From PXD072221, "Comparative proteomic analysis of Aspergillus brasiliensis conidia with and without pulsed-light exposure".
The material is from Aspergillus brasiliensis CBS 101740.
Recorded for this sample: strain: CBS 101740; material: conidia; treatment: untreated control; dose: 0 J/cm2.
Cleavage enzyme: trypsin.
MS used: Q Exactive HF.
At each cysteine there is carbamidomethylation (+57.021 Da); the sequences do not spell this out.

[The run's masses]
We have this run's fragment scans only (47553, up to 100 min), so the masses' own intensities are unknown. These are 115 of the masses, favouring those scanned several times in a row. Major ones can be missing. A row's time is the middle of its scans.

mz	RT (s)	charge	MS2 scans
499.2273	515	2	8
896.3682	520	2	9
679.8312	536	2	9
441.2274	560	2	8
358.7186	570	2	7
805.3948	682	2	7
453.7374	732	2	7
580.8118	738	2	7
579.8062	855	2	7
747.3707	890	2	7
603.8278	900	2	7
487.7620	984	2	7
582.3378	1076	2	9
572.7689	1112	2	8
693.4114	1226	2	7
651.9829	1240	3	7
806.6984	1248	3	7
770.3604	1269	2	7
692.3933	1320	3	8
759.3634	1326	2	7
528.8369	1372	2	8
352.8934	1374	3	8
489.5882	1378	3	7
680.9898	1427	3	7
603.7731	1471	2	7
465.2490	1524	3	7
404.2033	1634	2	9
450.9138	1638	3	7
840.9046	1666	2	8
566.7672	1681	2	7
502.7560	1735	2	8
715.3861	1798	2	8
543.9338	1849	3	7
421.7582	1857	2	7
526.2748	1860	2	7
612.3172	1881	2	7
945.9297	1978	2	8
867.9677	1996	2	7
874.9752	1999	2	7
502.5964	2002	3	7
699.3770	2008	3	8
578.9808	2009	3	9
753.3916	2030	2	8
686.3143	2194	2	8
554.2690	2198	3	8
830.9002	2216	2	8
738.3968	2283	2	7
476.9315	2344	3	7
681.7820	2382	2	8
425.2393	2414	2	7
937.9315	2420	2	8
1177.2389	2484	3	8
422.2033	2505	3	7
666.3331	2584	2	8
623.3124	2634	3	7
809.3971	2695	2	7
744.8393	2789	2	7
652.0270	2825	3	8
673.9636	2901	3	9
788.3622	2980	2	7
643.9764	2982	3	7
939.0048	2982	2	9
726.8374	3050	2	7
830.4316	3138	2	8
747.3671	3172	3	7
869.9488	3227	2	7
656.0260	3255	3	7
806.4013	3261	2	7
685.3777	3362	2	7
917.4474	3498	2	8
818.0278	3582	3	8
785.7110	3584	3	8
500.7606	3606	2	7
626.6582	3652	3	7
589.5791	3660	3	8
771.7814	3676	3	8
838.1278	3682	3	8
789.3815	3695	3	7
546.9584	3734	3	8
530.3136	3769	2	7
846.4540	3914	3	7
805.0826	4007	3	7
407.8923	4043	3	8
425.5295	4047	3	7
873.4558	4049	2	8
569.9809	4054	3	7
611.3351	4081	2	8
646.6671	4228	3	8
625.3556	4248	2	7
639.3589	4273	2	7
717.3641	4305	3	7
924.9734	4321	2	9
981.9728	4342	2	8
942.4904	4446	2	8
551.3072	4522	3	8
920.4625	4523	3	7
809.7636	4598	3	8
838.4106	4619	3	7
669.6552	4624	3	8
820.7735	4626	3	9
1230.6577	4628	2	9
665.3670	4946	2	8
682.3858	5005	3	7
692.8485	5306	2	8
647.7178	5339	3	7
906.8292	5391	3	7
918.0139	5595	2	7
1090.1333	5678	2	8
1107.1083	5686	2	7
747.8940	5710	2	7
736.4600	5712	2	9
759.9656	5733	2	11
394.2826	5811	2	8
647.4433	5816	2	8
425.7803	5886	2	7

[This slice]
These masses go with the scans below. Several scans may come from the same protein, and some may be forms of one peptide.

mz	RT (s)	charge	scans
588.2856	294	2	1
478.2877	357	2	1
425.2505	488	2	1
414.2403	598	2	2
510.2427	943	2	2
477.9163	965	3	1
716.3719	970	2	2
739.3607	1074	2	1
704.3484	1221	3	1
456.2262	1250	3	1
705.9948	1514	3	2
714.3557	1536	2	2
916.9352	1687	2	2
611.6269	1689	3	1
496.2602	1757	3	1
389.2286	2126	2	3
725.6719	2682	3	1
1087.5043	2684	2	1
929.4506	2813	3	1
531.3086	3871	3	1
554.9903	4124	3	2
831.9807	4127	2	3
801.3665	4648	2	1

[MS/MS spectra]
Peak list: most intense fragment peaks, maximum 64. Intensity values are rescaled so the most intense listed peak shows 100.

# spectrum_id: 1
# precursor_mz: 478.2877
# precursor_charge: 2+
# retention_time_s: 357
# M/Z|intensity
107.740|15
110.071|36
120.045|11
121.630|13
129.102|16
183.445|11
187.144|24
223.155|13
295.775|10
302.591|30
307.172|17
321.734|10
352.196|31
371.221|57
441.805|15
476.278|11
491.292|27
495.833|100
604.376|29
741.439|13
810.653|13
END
Peak annotations: y4 (491.292) | y5 +I (604.376) | y6 +H (741.439) | y6(2+) (371.221) | b3 +TLH (352.196) | y1-H2O (129.102) | a2 (187.144) | imm(H) (110.071)
Peptide call: TLHISTRK
P(correct): 90%
From: Small ribosomal subunit protein uS10 domain-containing protein (ASPBRDRAFT_42462, A0A1L9UM08)

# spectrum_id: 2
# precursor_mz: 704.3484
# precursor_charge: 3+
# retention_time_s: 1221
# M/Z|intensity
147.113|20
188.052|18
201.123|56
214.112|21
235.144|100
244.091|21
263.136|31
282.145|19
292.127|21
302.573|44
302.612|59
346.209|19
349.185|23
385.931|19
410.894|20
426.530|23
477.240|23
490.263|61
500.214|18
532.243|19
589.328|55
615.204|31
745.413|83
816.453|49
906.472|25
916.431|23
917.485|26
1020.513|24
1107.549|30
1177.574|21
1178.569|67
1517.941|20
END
Peak annotations: y1 +K (147.113) | y3 +AQ (346.209) | y5 +GS (490.263) | y6 +V (589.328) | y8 +GV (745.413) | y9 +A (816.453) | b2 +VY (263.136) | y18-NH3(2+) (916.431) | a2 (235.144) | internal QD (244.091) | internal YQ (292.127)
Peptide call: VYQDKSTQDETAGVVGSAQK
P(correct): 90%
From: Uncharacterized protein (ASPBRDRAFT_141046, A0A1L9V0J0)

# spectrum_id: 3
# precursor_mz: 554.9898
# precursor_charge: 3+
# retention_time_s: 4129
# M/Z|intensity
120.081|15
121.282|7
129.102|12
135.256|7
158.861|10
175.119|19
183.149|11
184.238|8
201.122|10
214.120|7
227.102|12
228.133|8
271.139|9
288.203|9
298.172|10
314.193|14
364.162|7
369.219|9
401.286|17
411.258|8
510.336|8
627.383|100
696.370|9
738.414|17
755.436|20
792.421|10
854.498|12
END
Peak annotations: y1 +R (175.119) | y2 +L (288.203) | y3 +I (401.286) | y5 +PE (627.383) | y5(2+) (314.193) | y6 +Q (755.436) | y7 +V (854.498) | b2 +VN (214.120) | b3 +G (271.139) | b7 (696.370) | y6-NH3 (738.414) | y6-H2O(2+) (369.219) | b8-NH3 (792.421) | internal LS (201.122) | internal PE (227.102) | internal VQ (228.133) | internal PLSL (411.258)
Peptide call: VNGQPLSLVQPEILR
P(correct): 99%
From: 40S ribosomal protein S16 (ASPBRDRAFT_144840, A0A1L9UX61)

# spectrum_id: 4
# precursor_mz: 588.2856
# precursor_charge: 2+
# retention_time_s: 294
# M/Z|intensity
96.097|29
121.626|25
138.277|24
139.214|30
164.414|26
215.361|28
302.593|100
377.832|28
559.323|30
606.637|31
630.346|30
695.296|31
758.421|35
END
Peak annotations: y6 (559.323) | y7 +A (630.346) | y9 +GA (758.421)
Peptide call: SSNEGAAAAAAQK
P(correct): 90%
From: Uncharacterized protein (ASPBRDRAFT_141046, A0A1L9V0J0)

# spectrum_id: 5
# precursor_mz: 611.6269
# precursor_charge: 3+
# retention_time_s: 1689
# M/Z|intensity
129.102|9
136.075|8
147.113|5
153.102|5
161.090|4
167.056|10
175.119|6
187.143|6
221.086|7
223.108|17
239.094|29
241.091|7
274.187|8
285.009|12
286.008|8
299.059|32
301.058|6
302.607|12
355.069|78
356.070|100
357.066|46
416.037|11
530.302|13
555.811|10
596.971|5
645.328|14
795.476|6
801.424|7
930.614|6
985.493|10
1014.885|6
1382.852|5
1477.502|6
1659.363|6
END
Peak annotations: y1 +R (175.119) | y5 (530.302) | y6 +D (645.328) | y8 +GV (801.424) | y10 +PS (985.493) | a2 (161.090)
Peptide call: STPSATDSTPSGVDAVNAR
P(correct): 90%
From: Uncharacterized protein (ASPBRDRAFT_141046, A0A1L9V0J0)

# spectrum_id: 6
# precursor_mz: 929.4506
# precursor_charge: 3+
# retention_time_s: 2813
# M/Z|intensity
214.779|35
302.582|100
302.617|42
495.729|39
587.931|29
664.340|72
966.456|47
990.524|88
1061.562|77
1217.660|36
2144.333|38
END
Peak annotations: y6 (664.340) | y10 (990.524) | y11 +A (1061.562) | y13 +GV (1217.660)
Peptide call: SM[Oxidation]QKENEYGSTAVAGGVAGGVIGQQGFK
P(correct): 60%
From: Uncharacterized protein (ASPBRDRAFT_141046, A0A1L9V0J0), if the peptide is right

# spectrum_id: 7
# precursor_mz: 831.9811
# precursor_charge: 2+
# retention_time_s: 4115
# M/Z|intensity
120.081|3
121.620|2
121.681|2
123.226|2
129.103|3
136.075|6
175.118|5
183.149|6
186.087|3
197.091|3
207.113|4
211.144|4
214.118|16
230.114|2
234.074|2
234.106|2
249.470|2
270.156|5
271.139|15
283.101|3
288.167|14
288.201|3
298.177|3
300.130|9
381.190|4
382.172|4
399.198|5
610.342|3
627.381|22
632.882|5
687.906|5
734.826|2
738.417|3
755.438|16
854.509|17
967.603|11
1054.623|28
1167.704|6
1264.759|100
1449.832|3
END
Same neutral mass as scan 3, in a different charge state and at about the same time. Shared peaks include that scan's b2, b3, y1, y2, y5, y6 and y7.
Peak annotations: y1 +R (175.118) | y2 +L (288.201) | y5 +PEI (627.381) | y6 +Q (755.438) | y7 +V (854.509) | y9 +SL (1054.623) | y10 +L (1167.704) | y11 +P (1264.759) | y11(2+) (632.882) | y13 +GQ (1449.832) | b2 +VN (214.118) | b3 +G (271.139) | b4 +Q (399.198) | y6-NH3 (738.417) | y12-H2O(2+) (687.906) | b2-NH3 (197.091) | b4-H2O (381.190) | b4-NH3 (382.172) | internal PL-CO (183.149) | internal GQ (186.087) | internal PL (211.144) | internal PLS (298.177) | internal NGQ (300.130)
Peptide call: VNGQPLSLVQPEILR
P(correct): 99%
From: 40S ribosomal protein S16 (ASPBRDRAFT_144840, A0A1L9UX61)

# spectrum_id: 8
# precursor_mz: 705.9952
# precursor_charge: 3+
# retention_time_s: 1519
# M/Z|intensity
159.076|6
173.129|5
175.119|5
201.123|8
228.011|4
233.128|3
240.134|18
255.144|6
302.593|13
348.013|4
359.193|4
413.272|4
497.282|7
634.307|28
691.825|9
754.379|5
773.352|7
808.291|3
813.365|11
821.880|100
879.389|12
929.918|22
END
Peak annotations: y1 +R (175.119) | y5 (497.282) | y7 +EQ (754.379) | y12(2+) (634.307) | y13(2+) +D (691.825) | y14(2+) +Y (773.352) | y15(2+) +P (821.880) | y16(2+) +D (879.389) | y17(2+) +T (929.918) | b2 +GT (159.076) | b4 +VT (359.193) | y2-NH3 (255.144) | y15-NH3(2+) (813.365) | b3-H2O (240.134) | internal TV-CO (173.129) | internal TV (201.123)
Peptide call: GTVTDPYDAGNRDEQPGAPR
P(correct): 99%
From: Uncharacterized protein (ASPBRDRAFT_141046, A0A1L9V0J0)

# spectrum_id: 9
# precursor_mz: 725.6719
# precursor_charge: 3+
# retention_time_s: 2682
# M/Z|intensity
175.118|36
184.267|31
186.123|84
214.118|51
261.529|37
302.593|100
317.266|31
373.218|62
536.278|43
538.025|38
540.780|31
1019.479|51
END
Peak annotations: y1 +R (175.118) | y3 +PT (373.218) | y4 +Y (536.278) | b2 +NV (214.118) | a2 (186.123)
Peptide call: NVFVNEPYQGQQM[Oxidation]SYPTR via the M+1 peak
P(correct): 60%
From: Uncharacterized protein (ASPBRDRAFT_141046, A0A1L9V0J0), if the peptide is right

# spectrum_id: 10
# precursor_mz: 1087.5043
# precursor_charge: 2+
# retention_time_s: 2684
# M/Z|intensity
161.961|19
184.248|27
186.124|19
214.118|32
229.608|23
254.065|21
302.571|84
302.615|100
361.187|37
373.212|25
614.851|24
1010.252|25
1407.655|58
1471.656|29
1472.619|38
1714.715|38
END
Peak annotations: y3 +PTR (373.212) | y12 (1471.656) | y14 +NE (1714.715) | b2 +NV (214.118) | b3 +F (361.187) | y12-CH4SO (1407.655) | a2 (186.124)
Peptide call: NVFVNEPYQGQQM[Oxidation]SYPTR
P(correct): 90%
From: Uncharacterized protein (ASPBRDRAFT_141046, A0A1L9V0J0)

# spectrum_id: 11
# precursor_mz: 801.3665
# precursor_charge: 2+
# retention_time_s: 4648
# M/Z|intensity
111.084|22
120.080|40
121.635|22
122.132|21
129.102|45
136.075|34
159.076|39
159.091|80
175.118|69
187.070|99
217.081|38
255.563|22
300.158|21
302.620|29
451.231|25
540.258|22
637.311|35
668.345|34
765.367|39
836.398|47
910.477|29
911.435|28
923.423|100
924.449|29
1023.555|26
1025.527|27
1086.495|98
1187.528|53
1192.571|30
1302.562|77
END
Peak annotations: y1 +R (175.118) | y3 +FE (451.231) | y4 +W (637.311) | y5 +Q (765.367) | y6 +A (836.398) | y7 +S (923.423) | y8 +Y (1086.495) | y9 +T (1187.528) | y10 +D (1302.562) | b2 +DA (187.070) | b3 +L (300.158) | a2 (159.076) | internal DT (217.081) | imm(F) (120.080) | imm(Y) (136.075) | imm(W) (159.091)
Peptide call: DALDTYSAQWFER
P(correct): 99%
From: Adenylosuccinate lyase (ASPBRDRAFT_406223, A0A1L9UXE2)

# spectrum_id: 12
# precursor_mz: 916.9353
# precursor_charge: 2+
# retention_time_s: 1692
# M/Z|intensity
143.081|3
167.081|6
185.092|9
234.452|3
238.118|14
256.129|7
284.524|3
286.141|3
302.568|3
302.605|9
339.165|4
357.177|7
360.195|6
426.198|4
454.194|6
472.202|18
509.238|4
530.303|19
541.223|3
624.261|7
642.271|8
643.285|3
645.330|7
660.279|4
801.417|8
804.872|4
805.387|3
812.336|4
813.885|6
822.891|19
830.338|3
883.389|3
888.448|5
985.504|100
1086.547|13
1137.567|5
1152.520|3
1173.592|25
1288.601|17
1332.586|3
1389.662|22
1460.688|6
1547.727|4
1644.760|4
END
The same neutral mass as scan 5, at another charge and at about the same time. Recurring here: scan 5's y5, y6, y8 and y10.
Peak annotations: y3 +NAR (360.195) | y5 +AV (530.303) | y6 +D (645.330) | y8 +GV (801.417) | y9 +S (888.448) | y10 +P (985.504) | y11 +T (1086.547) | y12 +S (1173.592) | y13 +D (1288.601) | y14 +T (1389.662) | y15 +A (1460.688) | y16 +S (1547.727) | y17 +P (1644.760) | y17(2+) (822.891) | b3 +STP (286.141) | b7 (660.279) | y17-H2O(2+) (813.885) | b5-H2O (426.198) | b7-H2O (642.271) | b9-H2O (830.338) | internal PS-H2O (167.081) | internal PS (185.092) | internal PSA-H2O (238.118) | internal PSA (256.129) | internal TPSA (357.177) | internal PSATD (472.202)
Peptide call: STPSATDSTPSGVDAVNAR
P(correct): 99%
From: Uncharacterized protein (ASPBRDRAFT_141046, A0A1L9V0J0)

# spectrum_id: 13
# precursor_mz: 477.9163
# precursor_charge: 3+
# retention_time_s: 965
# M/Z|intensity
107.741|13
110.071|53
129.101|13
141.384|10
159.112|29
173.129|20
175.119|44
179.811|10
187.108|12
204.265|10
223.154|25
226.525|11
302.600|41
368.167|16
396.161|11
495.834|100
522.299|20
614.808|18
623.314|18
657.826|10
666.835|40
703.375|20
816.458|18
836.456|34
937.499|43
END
Peak annotations: y1 +R (175.119) | y4 +YAI (522.299) | y7 +SQV (836.456) | y8 +T (937.499) | y12(2+) (623.314) | y13(2+) +S (666.835) | b2 +VS (187.108) | y12-NH3(2+) (614.808) | y13-H2O(2+) (657.826) | a2 (159.112) | imm(H) (110.071)
Peptide call: VSGGGHTSQVYAIR
P(correct): 90%
From: 40S ribosomal protein S16 (ASPBRDRAFT_144840, A0A1L9UX61)

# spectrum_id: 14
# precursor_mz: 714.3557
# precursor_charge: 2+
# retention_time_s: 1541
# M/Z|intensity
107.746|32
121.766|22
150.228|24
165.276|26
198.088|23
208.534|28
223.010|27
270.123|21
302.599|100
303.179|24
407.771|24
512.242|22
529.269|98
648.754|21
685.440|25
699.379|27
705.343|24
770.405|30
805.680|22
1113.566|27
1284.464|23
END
Peak annotations: y2 +QR (303.179) | y4 +PE (529.269) | y6 +AV (699.379) | y7 +A (770.405) | y10 +QSQ (1113.566) | y4-NH3 (512.242) | parent-H2O(2+) (705.343)
Peptide call: QWQSQAAVPEQR
P(correct): 90%
From: Uncharacterized protein (ASPBRDRAFT_141046, A0A1L9V0J0)

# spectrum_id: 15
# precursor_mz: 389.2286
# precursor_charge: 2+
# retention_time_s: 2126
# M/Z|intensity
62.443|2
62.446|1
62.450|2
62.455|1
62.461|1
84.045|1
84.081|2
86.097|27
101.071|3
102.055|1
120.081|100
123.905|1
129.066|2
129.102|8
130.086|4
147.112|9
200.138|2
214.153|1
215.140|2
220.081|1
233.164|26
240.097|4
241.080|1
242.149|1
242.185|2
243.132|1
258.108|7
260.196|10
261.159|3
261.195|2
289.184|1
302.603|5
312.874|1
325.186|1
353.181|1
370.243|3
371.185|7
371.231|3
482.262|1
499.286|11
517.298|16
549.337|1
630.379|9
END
Peak annotations: y1 +K (147.112) | y5 (517.298) | y6 +I (630.379) | b2 +FI (261.159) | y1-H2O (129.102) | y1-NH3 (130.086) | y3-H2O (371.231) | y5-H2O (499.286) | a2 (233.164) | internal GA-CO (101.071) | internal GA (129.066) | internal IE-CO (215.140) | internal IGA (242.149) | internal IE (243.132) | imm(E-H2O) (84.045) | imm(K-NH3) (84.081) | imm(L/I) (86.097) | imm(E) (102.055) | imm(F) (120.081)
Peptide call: FIGAIEK
P(correct): 30%
Also possible: FIDAAIK, 30%
The evidence is split between these peptides.

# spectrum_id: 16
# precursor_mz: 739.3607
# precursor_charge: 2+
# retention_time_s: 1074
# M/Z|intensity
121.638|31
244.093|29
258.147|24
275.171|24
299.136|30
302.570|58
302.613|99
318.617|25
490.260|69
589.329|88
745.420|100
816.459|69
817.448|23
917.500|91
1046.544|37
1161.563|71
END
Compared with scan 2, this peptide measures about 633.32 Da lighter. The peaks in common include scan 2's y5, y6, y8 and y9.
Peak annotations: y2 +QK (275.171) | y5 +GSA (490.260) | y6 +V (589.329) | y8 +GV (745.420) | y9 +A (816.459) | y10 +T (917.500) | y11 +E (1046.544) | y12 +D (1161.563) | y2-NH3 (258.147) | b3-H2O (299.136) | internal QD (244.093)
Peptide call: STQDETAGVVGSAQK
P(correct): 99%
From: Uncharacterized protein (ASPBRDRAFT_141046, A0A1L9V0J0)

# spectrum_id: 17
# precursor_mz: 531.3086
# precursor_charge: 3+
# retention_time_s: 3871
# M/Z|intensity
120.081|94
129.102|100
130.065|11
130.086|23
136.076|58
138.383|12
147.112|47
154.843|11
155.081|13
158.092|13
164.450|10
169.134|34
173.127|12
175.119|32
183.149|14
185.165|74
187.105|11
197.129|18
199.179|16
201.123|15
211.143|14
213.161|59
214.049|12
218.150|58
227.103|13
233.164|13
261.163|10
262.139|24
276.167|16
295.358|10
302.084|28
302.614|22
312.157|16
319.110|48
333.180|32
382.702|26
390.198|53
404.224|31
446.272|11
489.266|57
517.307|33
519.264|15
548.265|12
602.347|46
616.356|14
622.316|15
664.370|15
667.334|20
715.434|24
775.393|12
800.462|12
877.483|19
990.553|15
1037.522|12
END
Peak annotations: y1 +K (147.112) | y2 +D (262.139) | y3 +A (333.180) | y4 +G (390.198) | y5 +V (489.266) | y6 +I (602.347) | y7 +L (715.434) | b2 +FK (276.167) | b5 +VYE (667.334) | b6(2+) +P (382.702) | b7 +L (877.483) | b8 +L (990.553) | y1-H2O (129.102) | y1-NH3 (130.086) | imm(F) (120.081) | imm(Y) (136.076)
Peptide call: FKVYEPLLIVGADK
P(correct): 99%
From: 40S ribosomal protein S16 (ASPBRDRAFT_144840, A0A1L9UX61)

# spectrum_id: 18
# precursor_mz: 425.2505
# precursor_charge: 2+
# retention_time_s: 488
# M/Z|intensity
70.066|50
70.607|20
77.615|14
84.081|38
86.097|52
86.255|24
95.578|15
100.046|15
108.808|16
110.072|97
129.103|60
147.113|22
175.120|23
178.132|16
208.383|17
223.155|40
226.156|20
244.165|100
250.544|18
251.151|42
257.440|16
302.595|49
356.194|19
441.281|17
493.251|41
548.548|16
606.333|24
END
Peak annotations: y1 +K (147.113) | y2 +P (244.165) | b2 +HL (251.151) | b4 +QN (493.251) | b5 +L (606.333) | y1-H2O (129.103) | y2-H2O (226.156) | a2 (223.155) | internal LQN (356.194) | imm(P) (70.066) | imm(K-NH3) (84.081) | imm(L/I) (86.097) | imm(H) (110.072)
Peptide call: HLQNLPK
P(correct): 90%
From: Adenylosuccinate lyase (ASPBRDRAFT_406223, A0A1L9UXE2)

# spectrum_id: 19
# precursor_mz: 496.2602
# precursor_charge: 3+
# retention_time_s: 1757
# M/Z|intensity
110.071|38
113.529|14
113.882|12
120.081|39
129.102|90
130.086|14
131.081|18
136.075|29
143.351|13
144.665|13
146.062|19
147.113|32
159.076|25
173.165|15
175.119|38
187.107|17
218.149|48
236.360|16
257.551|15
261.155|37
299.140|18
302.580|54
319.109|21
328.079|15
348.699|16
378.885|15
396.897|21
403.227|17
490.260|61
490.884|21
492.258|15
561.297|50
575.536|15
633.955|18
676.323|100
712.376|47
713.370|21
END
Peak annotations: y1 +R (175.119) | y3 +VE (403.227) | y4 +S (490.260) | y5 +A (561.297) | y6 +D (676.323) | b6 (712.376) | imm(H) (110.071) | imm(F) (120.081)
Peptide call: KHIFDAVDASVER
P(correct): 99%
From: NADP-dependent oxidoreductase domain-containing protein (ASPBRDRAFT_600124, A0A1L9UHC3)

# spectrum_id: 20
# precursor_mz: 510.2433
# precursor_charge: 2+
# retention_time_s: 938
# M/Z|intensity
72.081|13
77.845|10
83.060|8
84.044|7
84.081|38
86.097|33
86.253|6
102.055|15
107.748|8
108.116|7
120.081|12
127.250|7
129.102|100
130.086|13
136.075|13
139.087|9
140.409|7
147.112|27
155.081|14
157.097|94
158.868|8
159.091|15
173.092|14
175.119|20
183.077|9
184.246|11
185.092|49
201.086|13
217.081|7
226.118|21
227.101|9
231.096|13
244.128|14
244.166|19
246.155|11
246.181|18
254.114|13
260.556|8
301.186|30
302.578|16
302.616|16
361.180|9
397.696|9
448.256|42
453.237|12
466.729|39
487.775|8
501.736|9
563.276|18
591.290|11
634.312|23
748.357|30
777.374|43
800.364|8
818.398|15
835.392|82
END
Peak annotations: y1 +K (147.112) | y2 +P (244.166) | y3 +G (301.186) | y4 +F (448.256) | y5 +D (563.276) | y6 +A (634.312) | y7 +N (748.357) | y8 +S (835.392) | y9(2+) +P (466.729) | b2 +SP (185.092) | y1-H2O (129.102) | y1-NH3 (130.086) | b3-H2O (254.114) | a2 (157.097) | a3 (244.128) | parent-NH3(2+) (501.736) | internal GP (155.081) | imm(K-NH3) (84.081) | imm(F) (120.081)
Peptide call: SPSNADFGPK
P(correct): 99%
From: Uncharacterized protein (ASPBRDRAFT_141046, A0A1L9V0J0)

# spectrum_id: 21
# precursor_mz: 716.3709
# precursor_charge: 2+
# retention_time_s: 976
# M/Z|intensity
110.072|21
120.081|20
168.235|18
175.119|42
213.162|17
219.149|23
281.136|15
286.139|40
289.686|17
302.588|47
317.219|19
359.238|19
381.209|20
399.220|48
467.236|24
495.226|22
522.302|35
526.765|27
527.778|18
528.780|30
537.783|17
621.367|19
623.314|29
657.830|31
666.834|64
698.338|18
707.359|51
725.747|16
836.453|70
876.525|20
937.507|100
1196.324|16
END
Same neutral mass as scan 13, in a different charge state and at about the same time. The peaks in common include that scan's y1, y4, y7, y8, y12(2+) and y13(2+).
Peak annotations: y1 +R (175.119) | y3 +AI (359.238) | y4 +Y (522.302) | y5 +V (621.367) | y7 +SQ (836.453) | y8 +T (937.507) | y9(2+) +H (537.783) | y12(2+) +GGG (623.314) | y13(2+) +S (666.834) | b6 (495.226) | y9-H2O(2+) (528.780) | y13-H2O(2+) (657.830) | a6 (467.236) | parent-H2O(2+) (707.359) | imm(H) (110.072)
Peptide call: VSGGGHTSQVYAIR
P(correct): 99%
From: 40S ribosomal protein S16 (ASPBRDRAFT_144840, A0A1L9UX61)

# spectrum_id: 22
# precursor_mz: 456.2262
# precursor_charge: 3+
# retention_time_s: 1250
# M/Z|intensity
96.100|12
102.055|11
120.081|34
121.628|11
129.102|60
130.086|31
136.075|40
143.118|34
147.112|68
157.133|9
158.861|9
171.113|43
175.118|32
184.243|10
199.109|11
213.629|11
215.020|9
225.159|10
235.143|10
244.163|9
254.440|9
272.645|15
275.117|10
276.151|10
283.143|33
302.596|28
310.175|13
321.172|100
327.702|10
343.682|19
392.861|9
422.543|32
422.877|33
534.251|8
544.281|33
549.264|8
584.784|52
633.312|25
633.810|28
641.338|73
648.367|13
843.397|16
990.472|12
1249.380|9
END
Peak annotations: y1 +K (147.112) | y2 +E (276.151) | y8(2+) (549.264) | y9(2+) +A (584.784) | y10(2+) +P (633.312) | y10(3+) (422.543) | b2 +TP (199.109) | b4(2+) +AR (213.629) | y1-H2O (129.102) | y1-NH3 (130.086) | y4-H2O (534.251) | a2 (171.113) | imm(E) (102.055) | imm(F) (120.081) | imm(Y) (136.075) | y10(3+) 13C (422.877) | y10(2+) 13C (633.810)
Peptide call: TPAREPYEFEK
P(correct): 99%
From: Uncharacterized protein (ASPBRDRAFT_141046, A0A1L9V0J0)

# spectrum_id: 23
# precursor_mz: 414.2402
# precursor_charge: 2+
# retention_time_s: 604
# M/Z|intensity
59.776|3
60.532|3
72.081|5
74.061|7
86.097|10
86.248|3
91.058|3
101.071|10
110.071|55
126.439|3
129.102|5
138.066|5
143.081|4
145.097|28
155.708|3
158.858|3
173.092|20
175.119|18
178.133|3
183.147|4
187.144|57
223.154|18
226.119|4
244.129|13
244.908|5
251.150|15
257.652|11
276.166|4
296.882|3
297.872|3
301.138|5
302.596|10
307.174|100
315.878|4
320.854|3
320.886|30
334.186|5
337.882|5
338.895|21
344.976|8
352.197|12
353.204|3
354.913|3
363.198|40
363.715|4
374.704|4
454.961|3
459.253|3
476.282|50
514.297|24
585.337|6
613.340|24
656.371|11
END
Against scan 1, the neutral mass is about 128.09 Da lighter. The peaks in common include scan 1's b3. Moved by the same mass, divided by the ion's charge: scan 1's y4 to 363.198 (y3 here), y5 to 476.282 (y4 here), y6 to 613.340 (y5 here), y6(2+) to 307.174 (y5(2+) here).
Peak annotations: y1 +R (175.119) | y2 +T (276.166) | y3 +S (363.198) | y4 +I (476.282) | y5 +H (613.340) | y5(2+) (307.174) | y6(2+) +L (363.715) | b3 +TLH (352.197) | y4-NH3 (459.253) | b3-H2O (334.186) | a1 (74.061) | a2 (187.144) | internal LH-CO (223.154) | internal LH (251.150) | imm(L/I) (86.097) | imm(H) (110.071)
Peptide call: TLHISTR
P(correct): 99%
From: Small ribosomal subunit protein uS10 domain-containing protein (ASPBRDRAFT_42462, A0A1L9UM08)
Further peaks fit a co-eluting peptide: TAAAPIER [z=2] - b2 (173.092) | b3 (244.129) | y4 (514.297) | y5 (585.337) | y6 (656.371)

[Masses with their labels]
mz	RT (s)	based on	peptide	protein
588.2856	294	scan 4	SSNEGAAAAAAQK	Uncharacterized protein (A0A1L9V0J0)
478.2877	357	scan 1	TLHISTRK	Small ribosomal subunit protein uS10 domain-containing protein (A0A1L9UM08)
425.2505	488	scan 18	HLQNLPK	Adenylosuccinate lyase (A0A1L9UXE2)
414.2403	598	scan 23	TLHISTR	Small ribosomal subunit protein uS10 domain-containing protein (A0A1L9UM08)
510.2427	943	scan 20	SPSNADFGPK	Uncharacterized protein (A0A1L9V0J0)
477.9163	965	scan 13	VSGGGHTSQVYAIR	40S ribosomal protein S16 (A0A1L9UX61)
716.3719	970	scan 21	VSGGGHTSQVYAIR	40S ribosomal protein S16 (A0A1L9UX61)
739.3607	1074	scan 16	STQDETAGVVGSAQK	Uncharacterized protein (A0A1L9V0J0)
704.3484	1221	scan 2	VYQDKSTQDETAGVVGSAQK	Uncharacterized protein (A0A1L9V0J0)
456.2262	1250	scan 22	TPAREPYEFEK	Uncharacterized protein (A0A1L9V0J0)
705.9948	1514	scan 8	GTVTDPYDAGNRDEQPGAPR	Uncharacterized protein (A0A1L9V0J0)
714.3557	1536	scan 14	QWQSQAAVPEQR	Uncharacterized protein (A0A1L9V0J0)
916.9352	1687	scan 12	STPSATDSTPSGVDAVNAR	Uncharacterized protein (A0A1L9V0J0)
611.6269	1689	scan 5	STPSATDSTPSGVDAVNAR	Uncharacterized protein (A0A1L9V0J0)
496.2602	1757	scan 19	KHIFDAVDASVER	NADP-dependent oxidoreductase domain-containing protein (A0A1L9UHC3)
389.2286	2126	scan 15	FIGAIEK (only a guess)	-
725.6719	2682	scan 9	NVFVNEPYQGQQM[Oxidation]SYPTR via the M+1 peak (uncertain)	Uncharacterized protein (A0A1L9V0J0), if the peptide is right
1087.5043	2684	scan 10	NVFVNEPYQGQQM[Oxidation]SYPTR	Uncharacterized protein (A0A1L9V0J0)
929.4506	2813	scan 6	SM[Oxidation]QKENEYGSTAVAGGVAGGVIGQQGFK (uncertain)	Uncharacterized protein (A0A1L9V0J0), if the peptide is right
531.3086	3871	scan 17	FKVYEPLLIVGADK	40S ribosomal protein S16 (A0A1L9UX61)
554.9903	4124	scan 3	VNGQPLSLVQPEILR	40S ribosomal protein S16 (A0A1L9UX61)
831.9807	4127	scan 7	VNGQPLSLVQPEILR	40S ribosomal protein S16 (A0A1L9UX61)
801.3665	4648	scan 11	DALDTYSAQWFER	Adenylosuccinate lyase (A0A1L9UXE2)

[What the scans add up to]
- Scans 1 and 23: 2 peptides of Small ribosomal subunit protein uS10 domain-containing protein (ASPBRDRAFT_42462, A0A1L9UM08). These scans cover residues 59-66 of its 116 residues.
- Scans 2, 4, 5, 8, 10, 12, 14, 16, 20 and 22: 9 peptides of Uncharacterized protein (ASPBRDRAFT_141046, A0A1L9V0J0). These scans cover residues 46-65, 90-117, 125-136, 363-381, 391-410, 455-465 and 484-496 of its 531 residues. Scans 6 and 9 may belong here too.
- Scans 3, 7, 13, 17 and 21: 3 peptides of 40S ribosomal protein S16 (ASPBRDRAFT_144840, A0A1L9UX61). These scans cover residues 31-59 and 69-82 of its 143 residues.
- Scans 11 and 18: 2 peptides of Adenylosuccinate lyase (ASPBRDRAFT_406223, A0A1L9UXE2). These scans cover residues 307-326 of its 483 residues.